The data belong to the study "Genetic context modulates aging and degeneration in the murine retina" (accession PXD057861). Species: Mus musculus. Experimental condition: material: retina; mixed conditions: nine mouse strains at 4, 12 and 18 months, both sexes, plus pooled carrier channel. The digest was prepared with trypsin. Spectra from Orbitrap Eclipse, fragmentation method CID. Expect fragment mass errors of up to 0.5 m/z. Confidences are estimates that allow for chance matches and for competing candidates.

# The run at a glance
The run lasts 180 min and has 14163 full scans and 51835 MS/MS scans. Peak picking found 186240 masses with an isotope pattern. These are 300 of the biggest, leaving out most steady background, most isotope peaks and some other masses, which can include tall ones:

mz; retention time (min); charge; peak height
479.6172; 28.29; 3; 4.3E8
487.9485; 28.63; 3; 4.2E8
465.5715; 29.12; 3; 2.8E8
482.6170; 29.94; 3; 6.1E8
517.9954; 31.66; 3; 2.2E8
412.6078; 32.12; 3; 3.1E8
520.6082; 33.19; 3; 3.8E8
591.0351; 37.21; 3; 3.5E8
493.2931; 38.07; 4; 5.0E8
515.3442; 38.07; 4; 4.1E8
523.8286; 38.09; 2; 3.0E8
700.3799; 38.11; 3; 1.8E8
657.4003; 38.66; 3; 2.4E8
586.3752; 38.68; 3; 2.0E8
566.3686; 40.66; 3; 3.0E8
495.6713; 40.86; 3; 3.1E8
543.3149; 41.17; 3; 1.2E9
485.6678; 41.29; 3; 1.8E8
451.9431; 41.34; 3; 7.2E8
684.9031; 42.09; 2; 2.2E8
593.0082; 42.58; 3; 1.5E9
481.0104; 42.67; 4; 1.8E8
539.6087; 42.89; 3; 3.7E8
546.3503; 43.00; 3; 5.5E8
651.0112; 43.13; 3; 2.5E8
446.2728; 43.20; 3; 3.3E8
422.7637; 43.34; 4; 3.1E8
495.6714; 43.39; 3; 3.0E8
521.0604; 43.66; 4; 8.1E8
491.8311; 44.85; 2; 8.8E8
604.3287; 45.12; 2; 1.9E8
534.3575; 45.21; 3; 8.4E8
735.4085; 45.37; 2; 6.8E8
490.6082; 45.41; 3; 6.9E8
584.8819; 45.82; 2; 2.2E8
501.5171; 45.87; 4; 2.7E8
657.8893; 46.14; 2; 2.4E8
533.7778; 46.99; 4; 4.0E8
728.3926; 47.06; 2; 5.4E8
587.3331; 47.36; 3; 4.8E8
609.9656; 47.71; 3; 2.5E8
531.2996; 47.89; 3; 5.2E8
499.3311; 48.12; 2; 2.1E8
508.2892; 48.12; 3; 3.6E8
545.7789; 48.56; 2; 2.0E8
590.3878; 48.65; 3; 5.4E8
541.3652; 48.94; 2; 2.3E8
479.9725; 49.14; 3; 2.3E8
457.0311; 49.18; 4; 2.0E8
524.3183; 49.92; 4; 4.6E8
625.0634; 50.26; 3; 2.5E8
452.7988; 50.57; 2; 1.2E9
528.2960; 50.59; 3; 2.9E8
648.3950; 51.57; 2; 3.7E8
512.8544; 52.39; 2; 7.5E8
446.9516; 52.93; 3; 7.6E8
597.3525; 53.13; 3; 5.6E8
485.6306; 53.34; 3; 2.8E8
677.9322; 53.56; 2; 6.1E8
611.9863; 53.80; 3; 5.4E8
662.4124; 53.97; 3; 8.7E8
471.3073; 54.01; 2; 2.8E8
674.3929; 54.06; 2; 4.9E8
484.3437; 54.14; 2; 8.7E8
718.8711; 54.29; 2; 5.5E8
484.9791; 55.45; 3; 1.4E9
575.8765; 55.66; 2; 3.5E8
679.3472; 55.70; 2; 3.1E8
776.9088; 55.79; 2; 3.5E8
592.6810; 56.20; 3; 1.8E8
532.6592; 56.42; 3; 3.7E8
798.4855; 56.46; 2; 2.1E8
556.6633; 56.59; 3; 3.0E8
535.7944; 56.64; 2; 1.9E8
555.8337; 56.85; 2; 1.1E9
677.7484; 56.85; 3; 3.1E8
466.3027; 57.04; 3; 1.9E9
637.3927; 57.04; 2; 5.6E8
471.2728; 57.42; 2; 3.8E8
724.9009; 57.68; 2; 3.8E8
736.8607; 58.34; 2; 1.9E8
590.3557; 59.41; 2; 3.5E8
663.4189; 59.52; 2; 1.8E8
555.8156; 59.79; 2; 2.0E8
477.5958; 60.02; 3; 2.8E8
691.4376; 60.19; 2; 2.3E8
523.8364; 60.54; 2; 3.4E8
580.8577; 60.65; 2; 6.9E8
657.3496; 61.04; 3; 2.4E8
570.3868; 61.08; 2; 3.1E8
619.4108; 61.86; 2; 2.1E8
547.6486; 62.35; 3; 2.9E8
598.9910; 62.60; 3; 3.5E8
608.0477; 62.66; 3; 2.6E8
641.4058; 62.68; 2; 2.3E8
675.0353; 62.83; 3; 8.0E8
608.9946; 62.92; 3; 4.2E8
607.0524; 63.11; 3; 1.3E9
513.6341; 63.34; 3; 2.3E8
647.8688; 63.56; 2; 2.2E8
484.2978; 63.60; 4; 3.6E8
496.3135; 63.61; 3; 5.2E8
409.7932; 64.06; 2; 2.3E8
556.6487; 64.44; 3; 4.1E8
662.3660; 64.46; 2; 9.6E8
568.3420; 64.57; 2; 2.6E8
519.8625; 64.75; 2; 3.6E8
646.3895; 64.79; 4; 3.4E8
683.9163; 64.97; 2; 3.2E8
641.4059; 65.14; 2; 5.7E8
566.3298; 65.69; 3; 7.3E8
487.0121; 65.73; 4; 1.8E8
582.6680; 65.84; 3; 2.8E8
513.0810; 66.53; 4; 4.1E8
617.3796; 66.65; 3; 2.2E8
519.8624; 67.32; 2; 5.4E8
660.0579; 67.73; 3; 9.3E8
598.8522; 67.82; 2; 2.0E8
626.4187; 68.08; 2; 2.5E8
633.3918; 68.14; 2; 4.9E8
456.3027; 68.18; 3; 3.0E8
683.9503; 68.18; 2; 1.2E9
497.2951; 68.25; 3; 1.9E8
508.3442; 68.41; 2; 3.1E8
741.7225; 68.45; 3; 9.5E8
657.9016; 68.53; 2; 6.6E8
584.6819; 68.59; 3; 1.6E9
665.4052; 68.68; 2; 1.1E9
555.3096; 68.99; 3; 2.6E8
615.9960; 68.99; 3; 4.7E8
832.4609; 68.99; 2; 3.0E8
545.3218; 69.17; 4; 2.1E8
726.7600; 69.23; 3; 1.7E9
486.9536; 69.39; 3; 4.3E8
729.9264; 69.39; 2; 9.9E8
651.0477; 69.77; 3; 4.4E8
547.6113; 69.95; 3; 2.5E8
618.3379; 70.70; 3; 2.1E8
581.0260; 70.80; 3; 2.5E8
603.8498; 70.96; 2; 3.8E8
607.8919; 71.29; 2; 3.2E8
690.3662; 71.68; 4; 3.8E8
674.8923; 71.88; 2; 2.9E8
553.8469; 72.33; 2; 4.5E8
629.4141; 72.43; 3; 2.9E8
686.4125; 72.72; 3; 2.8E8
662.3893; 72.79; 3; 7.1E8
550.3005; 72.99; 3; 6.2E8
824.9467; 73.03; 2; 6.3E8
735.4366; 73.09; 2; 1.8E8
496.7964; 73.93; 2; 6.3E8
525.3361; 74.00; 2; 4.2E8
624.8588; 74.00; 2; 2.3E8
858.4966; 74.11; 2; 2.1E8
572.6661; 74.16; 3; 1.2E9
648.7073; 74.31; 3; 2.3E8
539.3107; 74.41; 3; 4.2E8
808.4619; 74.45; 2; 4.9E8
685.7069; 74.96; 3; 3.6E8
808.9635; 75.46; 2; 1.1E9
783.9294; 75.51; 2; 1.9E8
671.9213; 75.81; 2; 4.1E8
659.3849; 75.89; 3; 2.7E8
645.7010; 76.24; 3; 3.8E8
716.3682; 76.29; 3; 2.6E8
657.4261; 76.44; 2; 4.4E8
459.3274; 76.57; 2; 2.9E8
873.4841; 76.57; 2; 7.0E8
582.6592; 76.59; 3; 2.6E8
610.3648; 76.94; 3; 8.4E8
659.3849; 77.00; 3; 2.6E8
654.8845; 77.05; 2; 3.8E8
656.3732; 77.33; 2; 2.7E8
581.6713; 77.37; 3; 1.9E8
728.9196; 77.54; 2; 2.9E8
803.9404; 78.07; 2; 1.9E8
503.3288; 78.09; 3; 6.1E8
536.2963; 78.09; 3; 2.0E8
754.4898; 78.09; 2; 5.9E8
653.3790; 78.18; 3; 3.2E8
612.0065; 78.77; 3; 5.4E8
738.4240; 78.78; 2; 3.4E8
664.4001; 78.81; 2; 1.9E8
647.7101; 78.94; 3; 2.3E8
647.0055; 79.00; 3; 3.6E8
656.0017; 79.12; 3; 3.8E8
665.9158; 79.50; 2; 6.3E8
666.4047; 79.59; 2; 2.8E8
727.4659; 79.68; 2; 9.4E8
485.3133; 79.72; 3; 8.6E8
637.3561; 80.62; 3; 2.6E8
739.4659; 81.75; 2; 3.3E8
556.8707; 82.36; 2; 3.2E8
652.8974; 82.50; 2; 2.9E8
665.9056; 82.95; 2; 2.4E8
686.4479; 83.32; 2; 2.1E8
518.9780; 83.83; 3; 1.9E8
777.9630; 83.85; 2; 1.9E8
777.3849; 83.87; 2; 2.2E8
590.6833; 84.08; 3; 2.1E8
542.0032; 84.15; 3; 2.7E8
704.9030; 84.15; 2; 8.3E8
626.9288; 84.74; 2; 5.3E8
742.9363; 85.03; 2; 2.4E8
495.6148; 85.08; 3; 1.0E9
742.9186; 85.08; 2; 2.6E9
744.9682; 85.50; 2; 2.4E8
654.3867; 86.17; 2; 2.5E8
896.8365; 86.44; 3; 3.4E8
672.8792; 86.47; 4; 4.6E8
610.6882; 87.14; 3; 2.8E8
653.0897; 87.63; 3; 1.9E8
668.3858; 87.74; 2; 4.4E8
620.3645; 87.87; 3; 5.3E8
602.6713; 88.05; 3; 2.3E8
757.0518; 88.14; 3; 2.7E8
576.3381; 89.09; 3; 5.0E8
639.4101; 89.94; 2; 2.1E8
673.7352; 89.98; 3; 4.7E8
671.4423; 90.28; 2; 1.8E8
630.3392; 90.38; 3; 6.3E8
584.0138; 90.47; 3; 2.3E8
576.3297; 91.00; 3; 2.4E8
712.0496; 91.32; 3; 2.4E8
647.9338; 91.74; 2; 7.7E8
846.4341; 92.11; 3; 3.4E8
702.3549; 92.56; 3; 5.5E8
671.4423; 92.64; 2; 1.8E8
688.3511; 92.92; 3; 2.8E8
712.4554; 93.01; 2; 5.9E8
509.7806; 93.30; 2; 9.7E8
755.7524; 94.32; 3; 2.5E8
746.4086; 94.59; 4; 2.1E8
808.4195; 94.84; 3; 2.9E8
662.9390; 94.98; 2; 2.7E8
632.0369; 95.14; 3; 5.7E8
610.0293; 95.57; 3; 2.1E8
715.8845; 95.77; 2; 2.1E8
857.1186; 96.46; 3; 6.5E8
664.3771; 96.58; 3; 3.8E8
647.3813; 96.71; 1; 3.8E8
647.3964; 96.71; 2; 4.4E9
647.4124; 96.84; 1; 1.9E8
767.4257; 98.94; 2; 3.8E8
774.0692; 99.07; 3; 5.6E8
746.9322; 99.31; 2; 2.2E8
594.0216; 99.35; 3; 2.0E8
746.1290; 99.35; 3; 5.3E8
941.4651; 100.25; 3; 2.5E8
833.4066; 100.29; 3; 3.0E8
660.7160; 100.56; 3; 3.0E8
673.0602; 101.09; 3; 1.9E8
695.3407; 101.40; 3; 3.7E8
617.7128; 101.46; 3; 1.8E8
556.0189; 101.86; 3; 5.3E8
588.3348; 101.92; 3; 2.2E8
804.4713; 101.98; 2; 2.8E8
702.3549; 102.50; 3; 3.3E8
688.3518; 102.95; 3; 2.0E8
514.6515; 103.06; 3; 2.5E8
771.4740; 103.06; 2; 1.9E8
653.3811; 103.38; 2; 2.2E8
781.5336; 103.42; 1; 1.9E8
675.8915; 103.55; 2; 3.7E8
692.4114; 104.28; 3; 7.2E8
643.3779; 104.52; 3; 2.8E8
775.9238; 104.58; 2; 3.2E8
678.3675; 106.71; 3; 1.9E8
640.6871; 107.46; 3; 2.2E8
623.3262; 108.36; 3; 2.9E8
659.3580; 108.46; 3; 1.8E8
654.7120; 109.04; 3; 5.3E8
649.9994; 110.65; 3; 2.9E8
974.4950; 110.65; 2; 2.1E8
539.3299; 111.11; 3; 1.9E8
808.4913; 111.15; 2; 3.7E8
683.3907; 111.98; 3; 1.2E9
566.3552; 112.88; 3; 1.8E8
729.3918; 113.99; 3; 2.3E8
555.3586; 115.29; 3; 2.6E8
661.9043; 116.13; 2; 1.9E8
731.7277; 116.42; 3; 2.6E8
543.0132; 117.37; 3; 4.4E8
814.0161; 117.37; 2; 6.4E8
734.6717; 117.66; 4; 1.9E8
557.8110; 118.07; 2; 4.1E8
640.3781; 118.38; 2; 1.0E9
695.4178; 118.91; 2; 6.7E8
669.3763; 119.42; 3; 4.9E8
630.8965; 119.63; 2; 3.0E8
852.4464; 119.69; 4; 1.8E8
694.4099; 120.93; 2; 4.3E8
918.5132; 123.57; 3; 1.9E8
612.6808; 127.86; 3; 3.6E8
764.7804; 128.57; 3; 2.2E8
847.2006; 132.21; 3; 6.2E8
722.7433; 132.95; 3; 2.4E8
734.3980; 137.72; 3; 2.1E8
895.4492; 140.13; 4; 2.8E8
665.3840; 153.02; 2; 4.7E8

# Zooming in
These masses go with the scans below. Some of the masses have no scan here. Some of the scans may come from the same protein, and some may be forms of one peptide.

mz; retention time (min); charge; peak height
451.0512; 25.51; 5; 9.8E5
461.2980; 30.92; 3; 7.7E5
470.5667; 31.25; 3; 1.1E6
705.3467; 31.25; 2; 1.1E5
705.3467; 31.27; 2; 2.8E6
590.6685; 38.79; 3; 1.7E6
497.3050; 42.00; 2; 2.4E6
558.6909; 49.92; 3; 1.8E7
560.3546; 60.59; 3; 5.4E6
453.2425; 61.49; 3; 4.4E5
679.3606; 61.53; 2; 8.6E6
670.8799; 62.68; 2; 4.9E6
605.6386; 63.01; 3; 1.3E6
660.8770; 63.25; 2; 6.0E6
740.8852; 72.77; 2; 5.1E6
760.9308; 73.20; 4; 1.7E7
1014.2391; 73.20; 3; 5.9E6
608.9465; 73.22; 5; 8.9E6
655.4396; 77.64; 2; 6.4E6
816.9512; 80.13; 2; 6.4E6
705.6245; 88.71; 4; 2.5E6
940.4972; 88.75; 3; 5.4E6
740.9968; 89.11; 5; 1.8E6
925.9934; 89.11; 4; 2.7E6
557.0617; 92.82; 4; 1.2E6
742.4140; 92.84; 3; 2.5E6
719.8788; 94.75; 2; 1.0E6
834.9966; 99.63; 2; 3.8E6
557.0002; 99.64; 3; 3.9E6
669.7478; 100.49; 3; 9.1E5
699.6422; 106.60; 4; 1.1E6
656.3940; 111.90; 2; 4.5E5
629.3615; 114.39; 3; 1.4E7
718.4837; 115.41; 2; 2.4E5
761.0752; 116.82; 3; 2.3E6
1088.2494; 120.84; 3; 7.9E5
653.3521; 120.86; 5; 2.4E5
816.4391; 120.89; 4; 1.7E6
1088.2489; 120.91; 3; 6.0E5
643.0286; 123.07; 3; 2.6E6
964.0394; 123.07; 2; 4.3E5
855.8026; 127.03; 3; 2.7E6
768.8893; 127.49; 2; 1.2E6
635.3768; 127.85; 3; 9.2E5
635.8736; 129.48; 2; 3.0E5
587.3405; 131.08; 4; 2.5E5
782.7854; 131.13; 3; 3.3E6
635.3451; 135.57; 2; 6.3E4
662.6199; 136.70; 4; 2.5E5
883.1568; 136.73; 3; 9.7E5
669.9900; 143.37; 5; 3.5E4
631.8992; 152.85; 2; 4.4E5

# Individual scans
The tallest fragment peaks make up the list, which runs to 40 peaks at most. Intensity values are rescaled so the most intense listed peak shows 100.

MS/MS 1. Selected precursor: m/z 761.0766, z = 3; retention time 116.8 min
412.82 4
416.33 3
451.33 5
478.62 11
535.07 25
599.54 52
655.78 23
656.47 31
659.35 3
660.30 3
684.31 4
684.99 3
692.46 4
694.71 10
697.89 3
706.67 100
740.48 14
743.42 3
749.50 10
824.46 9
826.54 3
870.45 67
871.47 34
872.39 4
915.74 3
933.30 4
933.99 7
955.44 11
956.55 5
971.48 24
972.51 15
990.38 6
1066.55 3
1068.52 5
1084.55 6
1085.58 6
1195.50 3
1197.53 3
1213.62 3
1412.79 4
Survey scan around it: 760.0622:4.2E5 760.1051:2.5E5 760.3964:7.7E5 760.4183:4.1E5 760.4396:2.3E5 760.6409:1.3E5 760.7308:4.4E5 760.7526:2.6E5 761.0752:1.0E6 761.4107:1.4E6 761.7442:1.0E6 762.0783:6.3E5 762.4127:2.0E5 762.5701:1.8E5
Likeliest peptide: [+304.2071]-STPYAMLELTPEEVIQR, fairly high
Peak identities:
706.67: b10(2+)
870.45: y7
599.54: b8(2+)
871.47: y7+i
535.07: b7(2+)
971.48: y8
655.78: b9(2+)
972.51: y8+i
955.44: b6
824.46: b5
1084.55: y9
956.55: b6+i
1068.52: b7
1213.62: y10
416.33: y3
1197.53: b8
1066.55: y9-H2O

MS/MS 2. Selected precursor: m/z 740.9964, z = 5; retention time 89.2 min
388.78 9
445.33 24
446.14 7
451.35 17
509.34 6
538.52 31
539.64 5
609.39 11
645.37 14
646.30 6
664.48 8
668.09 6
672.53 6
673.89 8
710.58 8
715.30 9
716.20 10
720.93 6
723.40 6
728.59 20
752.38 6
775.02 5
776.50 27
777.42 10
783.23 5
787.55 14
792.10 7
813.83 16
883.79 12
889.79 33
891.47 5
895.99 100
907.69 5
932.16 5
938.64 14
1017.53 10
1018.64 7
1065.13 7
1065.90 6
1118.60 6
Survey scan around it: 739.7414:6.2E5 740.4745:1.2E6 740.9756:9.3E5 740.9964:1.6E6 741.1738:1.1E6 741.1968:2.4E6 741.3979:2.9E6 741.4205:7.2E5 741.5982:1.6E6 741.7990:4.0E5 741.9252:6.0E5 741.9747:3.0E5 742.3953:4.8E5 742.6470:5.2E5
Likeliest peptide: [+304.2071]-LQVMIQPSEDIVRPENGPEQPQAGSSASK[+304.2071], fairly high
Peak identities:
895.99: y15(2+)
889.79: b5 or y23-H2O(3+)
538.52: y2
776.50: b4
445.33: b5(2+)
451.35: y1
645.37: b3
609.39: y3
1017.53: b6
777.42: b4+i
715.30: y18(3+)
388.78: b4(2+)
1018.64: b6+i
1118.60: y9-H2O
646.30: b3+i
539.64: y2+i
907.69: b13(2+)

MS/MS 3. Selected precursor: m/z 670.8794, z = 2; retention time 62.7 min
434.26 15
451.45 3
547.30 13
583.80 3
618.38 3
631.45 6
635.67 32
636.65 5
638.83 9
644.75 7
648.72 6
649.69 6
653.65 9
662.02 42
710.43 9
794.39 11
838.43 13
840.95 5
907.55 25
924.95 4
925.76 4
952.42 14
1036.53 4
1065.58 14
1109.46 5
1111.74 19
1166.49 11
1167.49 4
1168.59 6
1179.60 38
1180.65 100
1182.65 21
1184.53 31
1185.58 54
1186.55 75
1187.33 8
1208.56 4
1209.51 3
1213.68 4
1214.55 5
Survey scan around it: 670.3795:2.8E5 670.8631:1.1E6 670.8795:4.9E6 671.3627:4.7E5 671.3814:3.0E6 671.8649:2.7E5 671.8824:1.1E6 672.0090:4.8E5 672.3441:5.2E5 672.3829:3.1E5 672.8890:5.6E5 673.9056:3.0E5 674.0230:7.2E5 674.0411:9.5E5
Likeliest peptide: [+304.2071]-ELYQNLTR, high
Peak identities:
662.02: p-H2O(2+)
907.55: y7
434.26: b1
1065.58: b6
952.42: b5
838.43: b4
547.30: b2
794.39: y6
1166.49: b7
710.43: b3
631.45: y5
1167.49: b7+i

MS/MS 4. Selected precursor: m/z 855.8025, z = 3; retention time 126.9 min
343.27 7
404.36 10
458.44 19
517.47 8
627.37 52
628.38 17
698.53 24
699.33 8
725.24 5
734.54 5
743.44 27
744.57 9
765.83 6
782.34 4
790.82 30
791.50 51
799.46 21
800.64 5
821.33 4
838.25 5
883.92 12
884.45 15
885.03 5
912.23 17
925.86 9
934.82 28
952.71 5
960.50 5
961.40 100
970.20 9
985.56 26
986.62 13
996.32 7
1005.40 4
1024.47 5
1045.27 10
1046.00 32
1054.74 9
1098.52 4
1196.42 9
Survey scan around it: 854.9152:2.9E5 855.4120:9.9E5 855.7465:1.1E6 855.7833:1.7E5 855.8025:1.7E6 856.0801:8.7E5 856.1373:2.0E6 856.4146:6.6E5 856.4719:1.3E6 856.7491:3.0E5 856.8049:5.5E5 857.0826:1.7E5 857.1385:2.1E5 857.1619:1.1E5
Likeliest peptide: [+304.2071]-VLPEPPSAEDQLWTAPELLR, fairly high
Peak identities:
961.40: b15-H2O(2+)
627.37: y5
790.82: b12(2+)
934.82: b14(2+)
743.44: b4
985.56: y8
698.53: y6
799.46: y7
912.23: y16(2+)
628.38: y5+i
884.45: b13(2+)
986.62: y8+i
404.36: b1
744.57: b4+i
970.20: b15(2+)
1196.42: b19(2+)
517.47: b2
699.33: y6+i
734.54: b11(2+)
800.64: y7+i
1024.47: b7
1098.52: y9

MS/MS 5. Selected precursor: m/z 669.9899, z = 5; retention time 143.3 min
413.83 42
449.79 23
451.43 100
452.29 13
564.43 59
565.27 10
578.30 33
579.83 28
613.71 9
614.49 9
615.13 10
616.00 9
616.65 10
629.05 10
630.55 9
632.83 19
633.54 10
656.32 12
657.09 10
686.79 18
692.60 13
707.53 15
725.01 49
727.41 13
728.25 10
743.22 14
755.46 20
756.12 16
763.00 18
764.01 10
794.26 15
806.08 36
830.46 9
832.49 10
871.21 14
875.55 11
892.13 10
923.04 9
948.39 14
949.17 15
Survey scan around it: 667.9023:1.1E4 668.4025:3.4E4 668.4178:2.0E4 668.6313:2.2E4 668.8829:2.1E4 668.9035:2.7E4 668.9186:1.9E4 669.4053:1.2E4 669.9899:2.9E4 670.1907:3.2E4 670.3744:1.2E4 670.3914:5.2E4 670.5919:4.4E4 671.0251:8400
Likeliest peptide: [+304.2071]-VPILVAQEGDSLQQLNDSSVIISALK[+304.2071], low
Peak identities:
451.43: y1
564.43: y2
413.83: b5(2+)
948.39: b15(2+) or y6
727.41: b4
452.29: y1+i
565.27: y2+i
892.13: b14(2+)

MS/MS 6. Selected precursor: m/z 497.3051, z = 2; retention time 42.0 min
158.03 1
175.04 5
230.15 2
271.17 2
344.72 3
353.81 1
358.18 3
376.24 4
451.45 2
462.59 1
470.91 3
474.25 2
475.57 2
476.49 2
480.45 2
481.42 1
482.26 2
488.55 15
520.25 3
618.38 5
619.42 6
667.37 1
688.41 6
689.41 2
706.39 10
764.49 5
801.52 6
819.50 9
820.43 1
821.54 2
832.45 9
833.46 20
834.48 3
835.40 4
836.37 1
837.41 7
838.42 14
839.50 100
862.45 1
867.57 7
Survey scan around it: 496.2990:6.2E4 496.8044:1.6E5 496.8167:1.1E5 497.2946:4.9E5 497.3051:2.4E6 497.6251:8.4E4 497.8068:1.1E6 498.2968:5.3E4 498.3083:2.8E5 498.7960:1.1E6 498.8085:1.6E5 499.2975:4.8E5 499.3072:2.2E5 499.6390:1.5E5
Likeliest peptide: [+304.2071]-AGSVSLR, high
Peak identities:
488.55: p-H2O(2+)
706.39: b5
819.50: b6
801.52: b6-H2O
619.42: b4
688.41: b5-H2O
175.04: y1
618.38: y6
376.24: b1
520.25: b3
358.18: y3-NH3
820.43: b6+i

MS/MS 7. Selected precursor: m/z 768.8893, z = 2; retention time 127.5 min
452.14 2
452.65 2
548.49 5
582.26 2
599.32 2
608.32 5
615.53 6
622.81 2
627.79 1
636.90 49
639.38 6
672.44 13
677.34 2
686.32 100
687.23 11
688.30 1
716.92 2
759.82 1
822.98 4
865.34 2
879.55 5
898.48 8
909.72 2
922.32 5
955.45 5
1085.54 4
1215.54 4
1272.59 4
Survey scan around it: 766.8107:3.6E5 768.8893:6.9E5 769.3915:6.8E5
Likeliest peptide: [+304.2071]-FYGPEGPYGVF, high
Peak identities:
672.44: b3
898.48: b5
639.38: y6
615.53: b2
955.45: b6
922.32: y9
1085.54: y10
1272.59: b9
1215.54: b8
452.14: b1

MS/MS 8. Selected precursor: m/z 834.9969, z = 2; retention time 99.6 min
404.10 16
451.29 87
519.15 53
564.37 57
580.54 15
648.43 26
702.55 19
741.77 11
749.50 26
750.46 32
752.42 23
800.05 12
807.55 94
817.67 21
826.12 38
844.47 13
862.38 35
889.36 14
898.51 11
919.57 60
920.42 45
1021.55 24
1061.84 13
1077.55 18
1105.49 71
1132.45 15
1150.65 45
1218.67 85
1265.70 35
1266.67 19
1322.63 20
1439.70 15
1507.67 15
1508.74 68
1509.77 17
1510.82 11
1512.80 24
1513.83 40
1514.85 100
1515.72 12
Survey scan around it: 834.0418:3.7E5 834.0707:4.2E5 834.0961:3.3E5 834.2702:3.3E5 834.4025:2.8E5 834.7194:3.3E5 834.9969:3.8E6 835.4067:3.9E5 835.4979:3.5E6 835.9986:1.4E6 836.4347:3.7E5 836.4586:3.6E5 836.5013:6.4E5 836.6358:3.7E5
Likeliest peptide: [+304.2071]-VDETIGWIK[+304.2071], high
Peak identities:
807.55: y4
451.29: y1
1218.67: b8
1105.49: b7
919.57: b6
564.37: y2
519.15: b2
1150.65: y7
826.12: p-H2O(2+)
1265.70: y8
862.38: b5
750.46: y3
749.50: b4
648.43: b3
1021.55: y6
1266.67: y8+i
1077.55: a7
404.10: b1 or y4(2+)
844.47: b5-H2O

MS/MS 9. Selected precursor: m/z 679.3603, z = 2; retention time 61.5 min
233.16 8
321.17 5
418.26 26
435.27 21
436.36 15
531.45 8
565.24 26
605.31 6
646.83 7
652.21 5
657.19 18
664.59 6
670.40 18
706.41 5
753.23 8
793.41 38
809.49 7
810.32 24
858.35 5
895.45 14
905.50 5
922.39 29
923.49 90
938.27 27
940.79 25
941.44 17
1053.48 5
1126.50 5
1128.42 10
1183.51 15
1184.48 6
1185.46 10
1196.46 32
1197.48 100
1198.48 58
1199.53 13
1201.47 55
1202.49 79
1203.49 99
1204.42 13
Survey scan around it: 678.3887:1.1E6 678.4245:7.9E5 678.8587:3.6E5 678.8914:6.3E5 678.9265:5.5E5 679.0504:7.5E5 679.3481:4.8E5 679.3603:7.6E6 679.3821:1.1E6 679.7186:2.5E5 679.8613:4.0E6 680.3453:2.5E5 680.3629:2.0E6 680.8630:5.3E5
Likeliest peptide: [+304.2071]-MESTGLPYR, high
Peak identities:
923.49: b6
793.41: y7
922.39: y8
418.26: y3-NH3
565.24: b2
810.32: b5
435.27: y3
670.40: p-H2O(2+)
1183.51: b8
895.45: a6
753.23: b4
1184.48: b8+i
605.31: y5
321.17: y2-NH3
706.41: y6
652.21: b3

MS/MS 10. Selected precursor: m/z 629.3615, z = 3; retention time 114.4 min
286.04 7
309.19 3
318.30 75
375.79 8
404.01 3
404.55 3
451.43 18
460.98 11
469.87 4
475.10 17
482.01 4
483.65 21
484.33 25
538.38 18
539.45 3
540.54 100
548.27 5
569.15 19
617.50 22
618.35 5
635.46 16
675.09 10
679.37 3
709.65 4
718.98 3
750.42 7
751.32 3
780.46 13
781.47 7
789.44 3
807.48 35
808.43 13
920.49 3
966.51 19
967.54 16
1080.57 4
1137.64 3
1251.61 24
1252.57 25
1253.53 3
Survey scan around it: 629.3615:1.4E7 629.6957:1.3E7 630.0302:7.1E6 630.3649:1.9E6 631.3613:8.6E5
Likeliest peptide: [+304.2071]-IFNTWLGDPSK[+304.2071], high
Peak identities:
540.54: b6(2+)
318.30: y3(2+)
807.48: y5
1251.61: b8
617.50: b8-H2O(2+) or y3-H2O
483.65: b5(2+)
569.15: b7(2+)
966.51: b5
538.38: y2
451.43: y1
635.46: y3
808.43: y5+i
780.46: b4
460.98: y6(2+)
675.09: b9(2+)
375.79: y4(2+)
750.42: y4
781.47: b4+i
751.32: y4+i
539.45: y2+i
679.37: b3
920.49: y6
404.55: y5(2+)
789.44: y5-H2O

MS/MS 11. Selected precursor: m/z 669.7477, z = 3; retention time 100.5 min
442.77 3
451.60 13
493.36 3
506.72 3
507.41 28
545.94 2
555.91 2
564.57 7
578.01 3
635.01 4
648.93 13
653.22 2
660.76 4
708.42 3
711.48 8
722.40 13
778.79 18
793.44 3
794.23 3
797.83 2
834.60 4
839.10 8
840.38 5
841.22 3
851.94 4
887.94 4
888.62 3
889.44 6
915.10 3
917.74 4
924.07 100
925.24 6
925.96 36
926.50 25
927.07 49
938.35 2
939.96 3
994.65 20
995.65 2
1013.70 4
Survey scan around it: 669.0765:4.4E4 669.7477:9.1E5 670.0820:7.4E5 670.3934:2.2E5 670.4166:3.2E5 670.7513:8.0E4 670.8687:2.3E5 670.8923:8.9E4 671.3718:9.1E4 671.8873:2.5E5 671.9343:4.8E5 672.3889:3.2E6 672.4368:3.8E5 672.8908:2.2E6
Likeliest peptide: [+304.2071]-FK[+304.2071]EPWFLK[+304.2071], high
Peak identities:
507.41: b3(2+)
994.65: y5
778.79: y7(2+)
648.93: b5(2+)
722.40: b6(2+)
451.60: y1
711.48: y3
564.57: y2
1013.70: b3
555.91: b4(2+)

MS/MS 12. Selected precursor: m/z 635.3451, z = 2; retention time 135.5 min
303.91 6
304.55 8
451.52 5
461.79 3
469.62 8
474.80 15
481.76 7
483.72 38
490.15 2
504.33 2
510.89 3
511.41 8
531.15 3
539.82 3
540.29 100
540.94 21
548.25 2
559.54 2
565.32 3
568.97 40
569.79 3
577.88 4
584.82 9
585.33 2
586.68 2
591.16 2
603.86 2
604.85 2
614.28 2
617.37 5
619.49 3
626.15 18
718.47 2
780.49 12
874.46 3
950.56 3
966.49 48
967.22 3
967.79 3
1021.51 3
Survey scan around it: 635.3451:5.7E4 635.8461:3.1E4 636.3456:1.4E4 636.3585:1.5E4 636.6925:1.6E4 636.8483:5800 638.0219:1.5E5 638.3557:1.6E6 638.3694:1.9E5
Likeliest peptide: [+304.2071]-IFNTWLGD, high
Peak identities:
966.49: b5
626.15: p-H2O(2+)
780.49: b4
565.32: b2
490.15: y4
591.16: y5

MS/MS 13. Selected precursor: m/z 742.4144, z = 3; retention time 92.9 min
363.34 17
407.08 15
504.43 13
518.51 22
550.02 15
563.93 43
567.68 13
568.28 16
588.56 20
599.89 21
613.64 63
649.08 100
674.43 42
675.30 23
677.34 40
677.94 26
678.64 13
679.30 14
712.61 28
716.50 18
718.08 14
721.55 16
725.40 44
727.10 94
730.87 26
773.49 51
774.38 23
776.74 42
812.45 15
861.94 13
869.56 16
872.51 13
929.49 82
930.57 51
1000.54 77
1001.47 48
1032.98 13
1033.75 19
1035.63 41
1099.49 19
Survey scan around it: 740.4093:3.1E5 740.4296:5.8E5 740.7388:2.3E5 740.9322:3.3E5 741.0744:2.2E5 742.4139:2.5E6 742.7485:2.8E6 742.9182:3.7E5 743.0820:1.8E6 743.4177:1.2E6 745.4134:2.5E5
Likeliest peptide: [+304.2071]-IGLHSGPC[+57.0215]VAGVVGLTMPR, high
Peak identities:
649.08: b10(2+)
727.10: b12(2+)
929.49: y9
1000.54: y10
613.64: b9(2+)
773.49: y7
930.57: y9+i
1001.47: y10+i
725.40: b4
563.93: b8(2+)
674.43: y6
776.74: b13(2+)
677.34: b11(2+)
774.38: y7+i
675.30: y6+i
588.56: b3
1099.49: y11
363.34: b4(2+)
869.56: b6
407.08: b5(2+)
812.45: b5
679.30: y13(2+)
718.08: b12-H2O(2+)
872.51: y8
504.43: y4
861.94: b15(2+)

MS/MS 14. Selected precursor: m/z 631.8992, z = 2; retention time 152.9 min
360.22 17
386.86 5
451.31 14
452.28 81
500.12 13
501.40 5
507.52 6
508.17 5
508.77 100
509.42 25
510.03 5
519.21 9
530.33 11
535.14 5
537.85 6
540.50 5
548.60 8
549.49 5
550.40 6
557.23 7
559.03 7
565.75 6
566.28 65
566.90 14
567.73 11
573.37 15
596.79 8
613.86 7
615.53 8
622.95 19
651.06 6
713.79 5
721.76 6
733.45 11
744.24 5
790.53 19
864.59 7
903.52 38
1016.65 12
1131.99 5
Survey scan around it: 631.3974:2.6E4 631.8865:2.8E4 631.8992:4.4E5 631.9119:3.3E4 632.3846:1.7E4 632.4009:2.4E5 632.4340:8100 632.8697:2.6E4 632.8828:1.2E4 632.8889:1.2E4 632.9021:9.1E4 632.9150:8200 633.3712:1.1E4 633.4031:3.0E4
Likeliest peptide: [+304.2071]-TLLTGLLDL, high
Peak identities:
903.52: b6
622.95: p-H2O(2+)
790.53: b5
360.22: y3
1016.65: b7
733.45: b4
530.33: y5
519.21: b2
501.40: b2-H2O

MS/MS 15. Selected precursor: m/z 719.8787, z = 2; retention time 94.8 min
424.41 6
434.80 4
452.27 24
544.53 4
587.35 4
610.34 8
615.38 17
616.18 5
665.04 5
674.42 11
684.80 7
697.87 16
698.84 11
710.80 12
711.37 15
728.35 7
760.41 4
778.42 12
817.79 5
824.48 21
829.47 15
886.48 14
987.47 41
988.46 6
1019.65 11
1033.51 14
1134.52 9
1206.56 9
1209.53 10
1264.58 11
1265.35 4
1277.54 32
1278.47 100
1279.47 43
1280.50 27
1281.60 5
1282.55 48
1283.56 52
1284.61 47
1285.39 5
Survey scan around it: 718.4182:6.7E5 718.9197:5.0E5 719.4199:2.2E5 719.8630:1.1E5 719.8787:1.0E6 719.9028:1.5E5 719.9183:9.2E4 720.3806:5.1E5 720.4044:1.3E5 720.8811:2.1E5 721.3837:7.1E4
Likeliest peptide: [+304.2071]-FYITGFC[+57.0215]AR, high
Peak identities:
987.47: y8
452.27: b1
824.48: y7
615.38: b2
711.37: y6
829.47: b4
886.48: b5
1033.51: b6
710.80: p-H2O(2+)
1264.58: b8
610.34: y5
728.35: b3
988.46: y8+i
424.41: a1
587.35: a2

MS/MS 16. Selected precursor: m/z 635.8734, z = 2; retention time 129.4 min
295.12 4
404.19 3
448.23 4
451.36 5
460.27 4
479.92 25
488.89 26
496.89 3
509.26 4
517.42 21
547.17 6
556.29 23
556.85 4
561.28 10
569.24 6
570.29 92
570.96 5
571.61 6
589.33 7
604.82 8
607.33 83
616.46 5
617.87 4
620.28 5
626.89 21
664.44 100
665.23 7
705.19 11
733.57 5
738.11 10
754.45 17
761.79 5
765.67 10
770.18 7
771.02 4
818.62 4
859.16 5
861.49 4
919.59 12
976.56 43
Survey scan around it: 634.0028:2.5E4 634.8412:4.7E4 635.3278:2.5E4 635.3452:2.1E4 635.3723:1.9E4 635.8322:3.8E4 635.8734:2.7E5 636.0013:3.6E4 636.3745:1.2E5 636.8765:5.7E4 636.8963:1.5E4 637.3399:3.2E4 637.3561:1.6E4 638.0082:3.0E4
Likeliest peptide: [+304.2071]-VIFPGTGYL, high
Peak identities:
664.44: b3
607.33: y6
976.56: b7
517.42: b2
626.89: p-H2O(2+)
754.45: y7
919.59: b6
589.33: y6-H2O
733.57: a4
295.12: y2
818.62: b5
404.19: b1

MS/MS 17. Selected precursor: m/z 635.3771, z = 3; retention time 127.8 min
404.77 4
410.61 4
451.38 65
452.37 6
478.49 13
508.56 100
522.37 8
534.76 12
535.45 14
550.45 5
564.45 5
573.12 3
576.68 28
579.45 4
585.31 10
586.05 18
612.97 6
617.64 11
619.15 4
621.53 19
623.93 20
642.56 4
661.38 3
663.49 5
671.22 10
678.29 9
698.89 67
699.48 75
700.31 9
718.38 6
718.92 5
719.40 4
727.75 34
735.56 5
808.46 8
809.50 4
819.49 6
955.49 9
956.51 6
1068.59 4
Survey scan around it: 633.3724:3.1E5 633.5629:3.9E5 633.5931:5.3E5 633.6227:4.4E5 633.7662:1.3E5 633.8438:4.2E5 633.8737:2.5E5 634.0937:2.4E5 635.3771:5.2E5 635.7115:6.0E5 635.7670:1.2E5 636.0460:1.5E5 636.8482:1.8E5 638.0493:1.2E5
Likeliest peptide: [+304.2071]-NLEFFLTNLGK[+304.2071], high
Peak identities:
508.56: y2
698.89: b9(2+)
451.38: y1
727.75: b10(2+)
576.68: b7-H2O(2+)
621.53: y3
478.49: b5(2+)
534.76: b6(2+)
585.31: b7(2+)
955.49: b5
808.46: b4
452.37: y1+i
956.51: b5+i
735.56: y4
809.50: b4+i
1068.59: b6
642.56: b8(2+)
661.38: b3

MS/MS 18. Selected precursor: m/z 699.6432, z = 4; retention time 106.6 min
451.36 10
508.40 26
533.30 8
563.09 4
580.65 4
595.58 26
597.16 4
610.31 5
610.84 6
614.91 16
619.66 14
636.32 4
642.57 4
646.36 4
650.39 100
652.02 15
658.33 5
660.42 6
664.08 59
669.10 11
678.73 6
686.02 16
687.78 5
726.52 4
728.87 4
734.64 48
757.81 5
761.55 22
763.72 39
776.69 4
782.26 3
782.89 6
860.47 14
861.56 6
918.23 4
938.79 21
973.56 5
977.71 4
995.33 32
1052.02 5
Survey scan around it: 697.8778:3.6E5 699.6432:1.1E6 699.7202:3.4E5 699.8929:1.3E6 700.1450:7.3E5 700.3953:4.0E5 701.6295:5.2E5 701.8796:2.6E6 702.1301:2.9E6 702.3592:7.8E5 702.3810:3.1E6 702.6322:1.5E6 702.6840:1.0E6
Likeliest peptide: [+304.2071]-LLEASHAFEVSDTGNLIVSGK[+304.2071], fairly high
Peak identities:
995.33: b16(2+)
595.58: y3
508.40: y2
938.79: b15(2+)
652.02: b9(2+)
451.36: y1
660.42: b3

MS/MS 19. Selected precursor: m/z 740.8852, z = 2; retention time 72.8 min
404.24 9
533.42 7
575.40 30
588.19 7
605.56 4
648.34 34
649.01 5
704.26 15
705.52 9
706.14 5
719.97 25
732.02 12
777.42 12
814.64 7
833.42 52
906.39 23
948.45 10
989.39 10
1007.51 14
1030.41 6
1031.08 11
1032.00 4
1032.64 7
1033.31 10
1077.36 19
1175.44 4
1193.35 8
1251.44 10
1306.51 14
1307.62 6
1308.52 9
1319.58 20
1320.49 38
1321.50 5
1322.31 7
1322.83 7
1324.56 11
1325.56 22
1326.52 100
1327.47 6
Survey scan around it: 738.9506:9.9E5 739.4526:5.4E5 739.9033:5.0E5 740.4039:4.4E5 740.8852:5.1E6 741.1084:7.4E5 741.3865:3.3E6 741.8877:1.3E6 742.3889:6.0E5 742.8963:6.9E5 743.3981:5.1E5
Likeliest peptide: [+304.2071]-VEDEETWIR, high
Peak identities:
833.42: y6
648.34: b3
575.40: y4
906.39: b5
1077.36: y8
704.26: y5
1306.51: b8
1007.51: b6
732.02: p-H2O(2+)
777.42: b4
989.39: b6-H2O
948.45: y7
404.24: b1
533.42: b2
1307.62: b8+i
1175.44: b7-H2O

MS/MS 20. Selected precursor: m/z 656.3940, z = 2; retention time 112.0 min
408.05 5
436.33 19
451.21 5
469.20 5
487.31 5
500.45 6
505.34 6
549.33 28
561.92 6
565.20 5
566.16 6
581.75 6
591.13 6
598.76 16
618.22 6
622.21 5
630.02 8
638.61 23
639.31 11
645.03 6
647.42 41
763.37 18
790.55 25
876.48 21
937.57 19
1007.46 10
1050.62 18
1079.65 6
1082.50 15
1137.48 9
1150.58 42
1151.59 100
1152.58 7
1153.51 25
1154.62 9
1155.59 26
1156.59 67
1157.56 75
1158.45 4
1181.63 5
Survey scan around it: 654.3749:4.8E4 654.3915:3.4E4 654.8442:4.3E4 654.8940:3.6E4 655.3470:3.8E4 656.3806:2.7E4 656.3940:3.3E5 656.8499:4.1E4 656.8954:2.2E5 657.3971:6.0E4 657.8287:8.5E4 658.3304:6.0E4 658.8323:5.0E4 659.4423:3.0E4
Likeliest peptide: [+304.2071]-MILQFISR, high
Peak identities:
647.42: p-H2O(2+)
549.33: b2
790.55: b4
876.48: y7
436.33: b1
937.57: b5
763.37: y6
1050.62: b6
1137.48: b7
505.34: y4-NH3

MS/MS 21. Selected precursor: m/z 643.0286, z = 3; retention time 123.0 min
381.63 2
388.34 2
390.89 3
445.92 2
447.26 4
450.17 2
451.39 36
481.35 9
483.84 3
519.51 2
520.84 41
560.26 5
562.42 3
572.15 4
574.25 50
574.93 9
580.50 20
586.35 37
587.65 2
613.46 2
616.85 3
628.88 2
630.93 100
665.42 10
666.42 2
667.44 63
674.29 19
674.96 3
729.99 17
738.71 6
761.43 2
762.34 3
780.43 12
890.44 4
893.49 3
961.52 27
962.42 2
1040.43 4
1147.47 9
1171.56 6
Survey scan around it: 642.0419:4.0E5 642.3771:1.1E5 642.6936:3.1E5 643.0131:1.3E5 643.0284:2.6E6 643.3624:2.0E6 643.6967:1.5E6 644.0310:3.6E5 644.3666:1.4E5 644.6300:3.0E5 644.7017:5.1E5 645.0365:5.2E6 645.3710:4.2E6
Likeliest peptide: [+304.2071]-VDEIEAWISEK[+304.2071], high
Peak identities:
630.93: b8(2+)
667.44: y3
574.25: b7(2+)
451.39: y1
961.52: b6
580.50: y2
674.29: b9(2+)
729.99: b10-H2O(2+)
780.43: y4
665.42: b9-H2O(2+)
1147.47: b7
481.35: b6(2+)
890.44: b5
483.84: y5(2+)
562.42: y2-H2O
390.89: y4(2+)
962.42: b6+i
445.92: b5(2+)
761.43: b4

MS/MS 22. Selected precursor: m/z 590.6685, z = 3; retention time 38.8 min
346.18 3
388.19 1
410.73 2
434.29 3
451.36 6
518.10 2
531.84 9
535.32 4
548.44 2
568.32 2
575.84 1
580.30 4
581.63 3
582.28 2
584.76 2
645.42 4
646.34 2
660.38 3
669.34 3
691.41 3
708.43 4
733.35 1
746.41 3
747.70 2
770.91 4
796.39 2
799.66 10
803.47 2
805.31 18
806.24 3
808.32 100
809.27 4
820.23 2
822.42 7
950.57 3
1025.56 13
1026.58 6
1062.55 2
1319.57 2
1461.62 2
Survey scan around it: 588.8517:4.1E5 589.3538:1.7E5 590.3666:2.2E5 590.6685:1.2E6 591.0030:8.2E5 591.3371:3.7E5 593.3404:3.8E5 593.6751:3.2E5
Likeliest peptide: [+304.2071]-RTEELEQEK[+304.2071], high
Peak identities:
451.36: y1
708.43: y3
580.30: y2
660.38: b8(2+)
434.29: y1-NH3
950.57: y5
346.18: b3(2+)
803.47: b4-NH3
1062.55: b6
584.76: p-H2O(3+)

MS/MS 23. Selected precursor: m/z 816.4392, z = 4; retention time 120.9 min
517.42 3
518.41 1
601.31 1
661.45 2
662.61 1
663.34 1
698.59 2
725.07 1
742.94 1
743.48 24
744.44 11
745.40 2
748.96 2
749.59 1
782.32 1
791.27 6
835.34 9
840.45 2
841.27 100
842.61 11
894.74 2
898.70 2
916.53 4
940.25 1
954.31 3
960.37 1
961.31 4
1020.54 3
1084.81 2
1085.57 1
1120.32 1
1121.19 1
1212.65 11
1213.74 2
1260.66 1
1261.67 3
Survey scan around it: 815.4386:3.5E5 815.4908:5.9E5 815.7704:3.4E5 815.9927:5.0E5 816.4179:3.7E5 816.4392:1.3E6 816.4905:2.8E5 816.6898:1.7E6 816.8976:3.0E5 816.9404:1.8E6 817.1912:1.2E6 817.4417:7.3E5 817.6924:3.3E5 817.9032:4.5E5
Likeliest peptide: [+304.2071]-VLPEPPSAEDQLWTAPELLRDPSLER, fairly high
Peak identities:
743.48: b4
744.44: b4+i
517.42: b2
1084.81: y18(2+)
518.41: b2+i

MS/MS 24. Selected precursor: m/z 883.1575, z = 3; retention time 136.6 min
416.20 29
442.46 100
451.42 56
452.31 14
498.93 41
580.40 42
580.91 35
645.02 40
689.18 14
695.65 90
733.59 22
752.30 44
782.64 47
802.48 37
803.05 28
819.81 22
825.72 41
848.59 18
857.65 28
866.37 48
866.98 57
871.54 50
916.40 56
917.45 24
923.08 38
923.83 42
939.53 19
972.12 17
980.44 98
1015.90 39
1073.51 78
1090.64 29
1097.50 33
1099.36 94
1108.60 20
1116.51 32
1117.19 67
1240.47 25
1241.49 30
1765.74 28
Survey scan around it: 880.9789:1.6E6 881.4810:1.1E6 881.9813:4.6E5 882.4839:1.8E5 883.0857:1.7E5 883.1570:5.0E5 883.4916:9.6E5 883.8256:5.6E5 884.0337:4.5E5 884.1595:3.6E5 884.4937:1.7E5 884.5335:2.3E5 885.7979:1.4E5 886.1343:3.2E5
Likeliest peptide: [+42.0106]-MELSDANLQTLTEYLK[+304.2071]K[+304.2071], high
Peak identities:
442.46: y2(2+)
980.44: y11(2+)
1099.36: b16(2+)
695.65: y6(2+)
1073.51: y13(2+)
866.98: y9(2+)
451.42: y1
916.40: b8
782.64: y15(3+)
752.30: y7(2+)
580.40: y4(2+)
825.72: y16(3+)
498.93: y3(2+)
645.02: y5(2+)
1015.90: y12(2+)
923.08: y10(2+)
802.48: y8(2+)
1116.51: y14(2+)
416.20: b3
857.65: y9-H2O(2+)
1240.47: b11-H2O
917.45: b8+i
819.81: y16-H2O(3+) or y16-NH3(3+)
689.18: b6
452.31: y1+i

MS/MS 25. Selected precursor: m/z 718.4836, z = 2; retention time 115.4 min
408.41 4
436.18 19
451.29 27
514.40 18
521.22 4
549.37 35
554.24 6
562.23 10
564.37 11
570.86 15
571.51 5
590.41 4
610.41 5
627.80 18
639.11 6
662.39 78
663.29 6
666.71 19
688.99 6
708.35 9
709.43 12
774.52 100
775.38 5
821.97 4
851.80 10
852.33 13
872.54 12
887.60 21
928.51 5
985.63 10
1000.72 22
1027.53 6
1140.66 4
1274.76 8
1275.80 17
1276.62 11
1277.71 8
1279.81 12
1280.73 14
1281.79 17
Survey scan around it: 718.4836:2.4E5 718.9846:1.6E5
Likeliest peptide: [+304.2071]-MIIPILK[+304.2071], low / [+304.2071]-MLLPLIK[+304.2071], low
Peak identities under the best match:
774.52: y4
662.39: b3
549.37: b2
451.29: y1
1000.72: y6
887.60: y5
436.18: b1
872.54: b5
709.43: p-H2O(2+)
564.37: y2
985.63: b6
663.29: b3+i
775.38: y4+i
521.22: a2

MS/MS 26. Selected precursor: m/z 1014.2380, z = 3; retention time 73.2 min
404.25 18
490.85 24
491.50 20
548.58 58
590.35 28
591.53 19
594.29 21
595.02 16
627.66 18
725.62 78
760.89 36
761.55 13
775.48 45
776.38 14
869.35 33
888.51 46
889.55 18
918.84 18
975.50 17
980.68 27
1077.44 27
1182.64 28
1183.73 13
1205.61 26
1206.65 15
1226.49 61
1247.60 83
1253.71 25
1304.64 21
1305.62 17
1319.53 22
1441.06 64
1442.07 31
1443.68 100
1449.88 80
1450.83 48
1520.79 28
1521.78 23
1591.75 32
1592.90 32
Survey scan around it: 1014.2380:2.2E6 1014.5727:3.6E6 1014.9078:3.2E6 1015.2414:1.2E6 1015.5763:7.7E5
Likeliest peptide: [+304.2071]-VADGQISTEVSEAPVASDK[+304.2071]PK[+304.2071], high
Peak identities:
1247.60: b19(2+)
1449.88: y8
725.62: y8(2+)
1226.49: y18(2+)
548.58: y4(2+) or y2
1450.83: y8+i
888.51: b6
775.48: b5
760.89: b12(2+)
869.35: y11(2+)
1591.75: b13
1592.90: b13+i
1520.79: b12
590.35: b3
1182.64: y5
1077.44: y15(2+)
980.68: y3
1205.61: b9
1253.71: y6
490.85: y3(2+)
1521.78: b12+i
1319.53: y20(2+)
1304.64: b10
918.84: y12(2+)
889.55: b6+i
627.66: y6(2+)
404.25: b1
975.50: b7
1305.62: b10+i
1206.65: b9+i
776.38: b5+i
1183.73: y5+i

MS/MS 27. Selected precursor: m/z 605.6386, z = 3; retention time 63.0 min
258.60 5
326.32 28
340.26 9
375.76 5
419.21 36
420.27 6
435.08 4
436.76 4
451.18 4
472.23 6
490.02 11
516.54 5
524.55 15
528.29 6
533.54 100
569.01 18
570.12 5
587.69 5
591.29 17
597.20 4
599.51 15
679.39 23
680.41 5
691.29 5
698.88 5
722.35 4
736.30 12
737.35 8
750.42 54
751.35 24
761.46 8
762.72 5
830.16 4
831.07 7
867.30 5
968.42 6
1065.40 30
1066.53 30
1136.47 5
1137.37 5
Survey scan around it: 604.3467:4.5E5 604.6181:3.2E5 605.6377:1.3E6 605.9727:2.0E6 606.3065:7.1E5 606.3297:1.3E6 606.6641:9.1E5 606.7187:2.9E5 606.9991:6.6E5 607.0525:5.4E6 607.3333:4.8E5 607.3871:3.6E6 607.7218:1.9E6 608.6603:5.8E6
Likeliest peptide: [+304.2071]-NPYAPTMHFNYR, high
Peak identities:
533.54: y8(2+)
750.42: b4
419.21: b1
1065.40: y8
751.35: b4+i
679.39: b3
569.01: y9(2+)
524.55: y8-H2O(2+) or y8-NH3(2+)
736.30: y5
340.26: b3(2+)
968.42: y7
420.27: b1+i
867.30: y6
680.41: b3+i
1136.47: y9
698.88: y11(2+)
722.35: a4
435.08: y3-NH3

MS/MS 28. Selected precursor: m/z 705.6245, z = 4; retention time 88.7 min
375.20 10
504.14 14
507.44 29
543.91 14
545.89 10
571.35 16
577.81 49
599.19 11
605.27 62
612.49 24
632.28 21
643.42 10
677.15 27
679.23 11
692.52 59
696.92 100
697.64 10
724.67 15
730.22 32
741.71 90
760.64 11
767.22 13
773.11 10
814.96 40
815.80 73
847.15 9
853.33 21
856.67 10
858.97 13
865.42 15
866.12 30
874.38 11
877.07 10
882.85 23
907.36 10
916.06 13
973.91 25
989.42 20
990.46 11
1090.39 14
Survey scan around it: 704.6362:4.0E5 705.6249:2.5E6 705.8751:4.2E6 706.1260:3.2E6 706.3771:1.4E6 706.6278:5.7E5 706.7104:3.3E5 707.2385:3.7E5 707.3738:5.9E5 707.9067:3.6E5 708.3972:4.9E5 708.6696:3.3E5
Likeliest peptide: [+304.2071]-LK[+304.2071]YPLEEFTTDNQQEEAR, high
Peak identities:
741.71: b7(2+)
814.96: b8(2+)
507.44: b3(2+)
677.15: b6(2+)
973.91: b11(2+)
612.49: b5(2+)
632.28: y5
989.42: y8
865.42: b9(2+)
504.14: y4
1090.39: y9
916.06: b10(2+)
874.38: y7
990.46: y8+i
545.89: y9(2+)
856.67: b9-H2O(2+)
375.20: y3

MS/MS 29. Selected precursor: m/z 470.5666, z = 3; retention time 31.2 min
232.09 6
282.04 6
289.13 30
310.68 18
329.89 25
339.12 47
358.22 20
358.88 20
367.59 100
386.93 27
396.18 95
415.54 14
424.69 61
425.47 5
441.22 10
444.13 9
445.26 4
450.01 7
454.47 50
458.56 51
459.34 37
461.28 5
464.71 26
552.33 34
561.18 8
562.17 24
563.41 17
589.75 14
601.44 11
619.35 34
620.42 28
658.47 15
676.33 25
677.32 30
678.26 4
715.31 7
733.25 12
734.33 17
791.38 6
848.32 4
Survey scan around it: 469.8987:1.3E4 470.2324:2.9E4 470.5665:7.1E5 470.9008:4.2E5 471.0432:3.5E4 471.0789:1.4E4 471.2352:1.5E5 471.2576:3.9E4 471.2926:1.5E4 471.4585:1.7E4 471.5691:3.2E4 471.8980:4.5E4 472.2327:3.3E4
Likeliest peptide: [+304.2071]-SGGGGGGGGSWGGR, high
Peak identities:
367.59: b7(2+) or y8(2+)
339.12: y7(2+)
619.35: y6
552.33: b11-H2O(2+)
677.32: b6
289.13: y3
464.71: p-H2O(3+)
676.33: y7
562.17: y5
358.88: b7-H2O(2+) or y8-NH3(2+)
734.33: b7
589.75: b12(2+)
733.25: y8
561.18: b11(2+)
715.31: y8-H2O
791.38: b8
232.09: y2
848.32: b9
678.26: b6+i

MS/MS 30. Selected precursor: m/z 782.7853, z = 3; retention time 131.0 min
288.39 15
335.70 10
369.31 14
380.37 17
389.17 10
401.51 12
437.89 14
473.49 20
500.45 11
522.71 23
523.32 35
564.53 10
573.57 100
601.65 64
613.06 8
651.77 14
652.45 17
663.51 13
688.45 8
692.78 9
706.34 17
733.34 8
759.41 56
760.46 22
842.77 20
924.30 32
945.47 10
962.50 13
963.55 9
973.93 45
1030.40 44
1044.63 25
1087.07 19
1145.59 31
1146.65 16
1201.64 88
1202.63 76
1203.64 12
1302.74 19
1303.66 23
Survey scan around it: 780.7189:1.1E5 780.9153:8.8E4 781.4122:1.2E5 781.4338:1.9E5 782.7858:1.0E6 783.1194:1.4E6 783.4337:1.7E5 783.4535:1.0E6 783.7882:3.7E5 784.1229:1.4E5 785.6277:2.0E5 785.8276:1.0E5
Likeliest peptide: [+304.2071]-AAGTTAPAVTPAADALYVLLR, high
Peak identities:
573.57: b10(2+)
1201.64: y11
1202.63: y11+i
601.65: y11(2+)
759.41: b6-H2O or y6-NH3
973.93: b18(2+)
1030.40: b19(2+)
924.30: b17(2+)
1145.59: b10
1044.63: b9
842.77: b16(2+)
1087.07: b20(2+)
1302.74: y12
706.34: b5
1146.65: b10+i
437.89: b7(2+)
651.77: y12(2+)
663.51: y5
962.50: y8
500.45: y4
389.17: b6(2+) or y6(2+)
945.47: b8
564.53: b10-H2O(2+)
963.55: y8+i
613.06: b11-H2O(2+)
688.45: b5-H2O

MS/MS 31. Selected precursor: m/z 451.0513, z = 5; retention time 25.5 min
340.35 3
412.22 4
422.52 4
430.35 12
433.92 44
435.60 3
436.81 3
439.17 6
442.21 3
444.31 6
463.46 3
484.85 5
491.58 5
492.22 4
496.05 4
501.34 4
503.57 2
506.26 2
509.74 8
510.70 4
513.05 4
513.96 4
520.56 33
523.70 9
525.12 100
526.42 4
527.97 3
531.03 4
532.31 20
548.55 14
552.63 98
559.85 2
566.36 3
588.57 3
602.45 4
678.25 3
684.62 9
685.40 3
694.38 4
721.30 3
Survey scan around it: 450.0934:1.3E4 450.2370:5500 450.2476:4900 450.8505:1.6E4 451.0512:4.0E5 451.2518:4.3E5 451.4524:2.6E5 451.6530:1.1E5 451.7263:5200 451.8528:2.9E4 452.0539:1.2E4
Likeliest peptide: none found

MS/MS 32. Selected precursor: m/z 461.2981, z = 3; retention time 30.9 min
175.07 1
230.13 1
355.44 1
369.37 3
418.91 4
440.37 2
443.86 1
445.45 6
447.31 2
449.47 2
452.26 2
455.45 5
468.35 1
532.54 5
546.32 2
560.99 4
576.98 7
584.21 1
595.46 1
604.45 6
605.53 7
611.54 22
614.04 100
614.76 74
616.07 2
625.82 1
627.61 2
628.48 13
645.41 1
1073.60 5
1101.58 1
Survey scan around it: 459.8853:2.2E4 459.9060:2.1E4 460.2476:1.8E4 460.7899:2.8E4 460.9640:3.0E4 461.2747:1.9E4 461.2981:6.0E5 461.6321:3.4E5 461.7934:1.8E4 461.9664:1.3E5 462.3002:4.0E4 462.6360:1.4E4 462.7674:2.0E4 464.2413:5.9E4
Likeliest peptide: [+304.2071]-K[+304.2071]VVQGSR, fairly high
Peak identities:
628.48: y6-NH3
604.45: b6(2+)
532.54: b4(2+)
455.45: p-H2O(3+)
418.91: b2(2+)
560.99: b5(2+)
369.37: b1(2+)
447.31: y4
546.32: y5
645.41: y6

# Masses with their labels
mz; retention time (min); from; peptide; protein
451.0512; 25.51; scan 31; not assigned; -
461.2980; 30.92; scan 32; [+304.2071]-K[+304.2071]VVQGSR; Gucy2e
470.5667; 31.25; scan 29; [+304.2071]-SGGGGGGGGSWGGR; Hnrnpa0
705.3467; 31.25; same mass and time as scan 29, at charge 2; [+304.2071]-SGGGGGGGGSWGGR; Hnrnpa0
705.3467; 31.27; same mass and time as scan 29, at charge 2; [+304.2071]-SGGGGGGGGSWGGR; Hnrnpa0
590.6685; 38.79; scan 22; [+304.2071]-RTEELEQEK[+304.2071]; Gucy2e
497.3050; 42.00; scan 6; [+304.2071]-AGSVSLR; Sptan1
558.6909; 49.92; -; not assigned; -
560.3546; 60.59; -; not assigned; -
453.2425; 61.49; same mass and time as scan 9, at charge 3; [+304.2071]-MESTGLPYR; Gucy2e (or a close relative)
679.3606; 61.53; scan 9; [+304.2071]-MESTGLPYR; Gucy2e (or a close relative)
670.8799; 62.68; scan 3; [+304.2071]-ELYQNLTR; Sptan1
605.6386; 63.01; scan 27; [+304.2071]-NPYAPTMHFNYR; Cpox
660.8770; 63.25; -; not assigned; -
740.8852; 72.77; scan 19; [+304.2071]-VEDEETWIR; Sptan1
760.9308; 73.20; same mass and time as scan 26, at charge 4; [+304.2071]-VADGQISTEVSEAPVASDK[+304.2071]PK[+304.2071]; Slc6a1
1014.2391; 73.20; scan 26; [+304.2071]-VADGQISTEVSEAPVASDK[+304.2071]PK[+304.2071]; Slc6a1
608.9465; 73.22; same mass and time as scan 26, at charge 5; [+304.2071]-VADGQISTEVSEAPVASDK[+304.2071]PK[+304.2071]; Slc6a1
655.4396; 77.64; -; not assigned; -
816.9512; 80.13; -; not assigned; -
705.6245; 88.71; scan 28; [+304.2071]-LK[+304.2071]YPLEEFTTDNQQEEAR; Abat
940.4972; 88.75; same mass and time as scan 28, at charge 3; [+304.2071]-LK[+304.2071]YPLEEFTTDNQQEEAR; Abat
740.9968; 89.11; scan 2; [+304.2071]-LQVMIQPSEDIVRPENGPEQPQAGSSASK[+304.2071]; Slc6a1
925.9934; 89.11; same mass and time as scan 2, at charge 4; [+304.2071]-LQVMIQPSEDIVRPENGPEQPQAGSSASK[+304.2071]; Slc6a1
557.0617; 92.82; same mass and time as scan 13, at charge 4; [+304.2071]-IGLHSGPC[+57.0215]VAGVVGLTMPR; Gucy2e
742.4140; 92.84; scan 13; [+304.2071]-IGLHSGPC[+57.0215]VAGVVGLTMPR; Gucy2e
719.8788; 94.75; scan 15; [+304.2071]-FYITGFC[+57.0215]AR; Zc3h4
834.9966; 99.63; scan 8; [+304.2071]-VDETIGWIK[+304.2071]; Sptan1
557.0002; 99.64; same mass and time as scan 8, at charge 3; [+304.2071]-VDETIGWIK[+304.2071]; Sptan1
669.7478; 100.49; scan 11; [+304.2071]-FK[+304.2071]EPWFLK[+304.2071]; Znf219 (or a close relative)
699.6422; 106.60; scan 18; [+304.2071]-LLEASHAFEVSDTGNLIVSGK[+304.2071]; Fasn
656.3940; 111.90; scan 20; [+304.2071]-MILQFISR; Dnm2
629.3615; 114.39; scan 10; [+304.2071]-IFNTWLGDPSK[+304.2071]; Abat
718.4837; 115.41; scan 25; [+304.2071]-MIIPILK[+304.2071] (I or L uncertain); Dync2h1 (or a close relative)
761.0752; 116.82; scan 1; [+304.2071]-STPYAMLELTPEEVIQR; Gucy2e
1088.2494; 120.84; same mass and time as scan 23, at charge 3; [+304.2071]-VLPEPPSAEDQLWTAPELLRDPSLER; Gucy2e
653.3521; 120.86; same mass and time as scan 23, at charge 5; [+304.2071]-VLPEPPSAEDQLWTAPELLRDPSLER; Gucy2e
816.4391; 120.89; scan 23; [+304.2071]-VLPEPPSAEDQLWTAPELLRDPSLER; Gucy2e
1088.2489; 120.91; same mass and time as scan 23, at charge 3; [+304.2071]-VLPEPPSAEDQLWTAPELLRDPSLER; Gucy2e
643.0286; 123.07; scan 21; [+304.2071]-VDEIEAWISEK[+304.2071]; Sptan1
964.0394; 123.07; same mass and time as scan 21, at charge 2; [+304.2071]-VDEIEAWISEK[+304.2071]; Sptan1
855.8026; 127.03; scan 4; [+304.2071]-VLPEPPSAEDQLWTAPELLR; Gucy2e
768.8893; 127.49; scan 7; [+304.2071]-FYGPEGPYGVF; Pgrmc1
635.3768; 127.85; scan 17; [+304.2071]-NLEFFLTNLGK[+304.2071]; Fasn
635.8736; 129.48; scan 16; [+304.2071]-VIFPGTGYL; Fasn
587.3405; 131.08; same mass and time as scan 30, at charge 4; [+304.2071]-AAGTTAPAVTPAADALYVLLR; Gucy2e
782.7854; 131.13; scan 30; [+304.2071]-AAGTTAPAVTPAADALYVLLR; Gucy2e
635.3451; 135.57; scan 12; [+304.2071]-IFNTWLGD; Abat
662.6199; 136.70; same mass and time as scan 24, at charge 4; [+42.0106]-MELSDANLQTLTEYLK[+304.2071]K[+304.2071]; Cse1l
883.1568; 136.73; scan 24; [+42.0106]-MELSDANLQTLTEYLK[+304.2071]K[+304.2071]; Cse1l
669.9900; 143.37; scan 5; [+304.2071]-VPILVAQEGDSLQQLNDSSVIISALK[+304.2071] (uncertain); Ptges2, if the peptide is right
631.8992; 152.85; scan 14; [+304.2071]-TLLTGLLDL; Abat

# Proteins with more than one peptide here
- Scans 1, 4, 9, 13, 22, 23, 30 and 32: 8 peptides of Retinal guanylyl cyclase 1 (Gucy2e, P52785). These scans cover residues 160-180, 525-531, 699-724, 746-762, 841-849, 980-998 and 1012-1020 of its 1108 residues. 1 of the peptides could also come from a close relative.
- Scans 2 and 26: 2 peptides of Sodium- and chloride-dependent GABA transporter 1 (Slc6a1, P31648). These scans cover residues 8-28 and 567-595 of its 599 residues.
- Scans 3, 6, 8, 19 and 21: 5 peptides of Spectrin alpha chain, non-erythrocytic 1 (Sptan1, P16546). These scans cover residues 264-272, 793-801, 1059-1065, 1560-1570 and 2428-2435 of its 2472 residues.
- Scans 10, 12, 14 and 28: 4 peptides of 4-aminobutyrate aminotransferase, mitochondrial (Abat, P61922). These scans cover residues 251-268, 378-388 and 414-422 of its 500 residues.
- Scans 16, 17 and 18: 3 peptides of Fatty acid synthase (Fasn, P19096). These scans cover residues 792-802, 884-892 and 937-957 of its 2504 residues.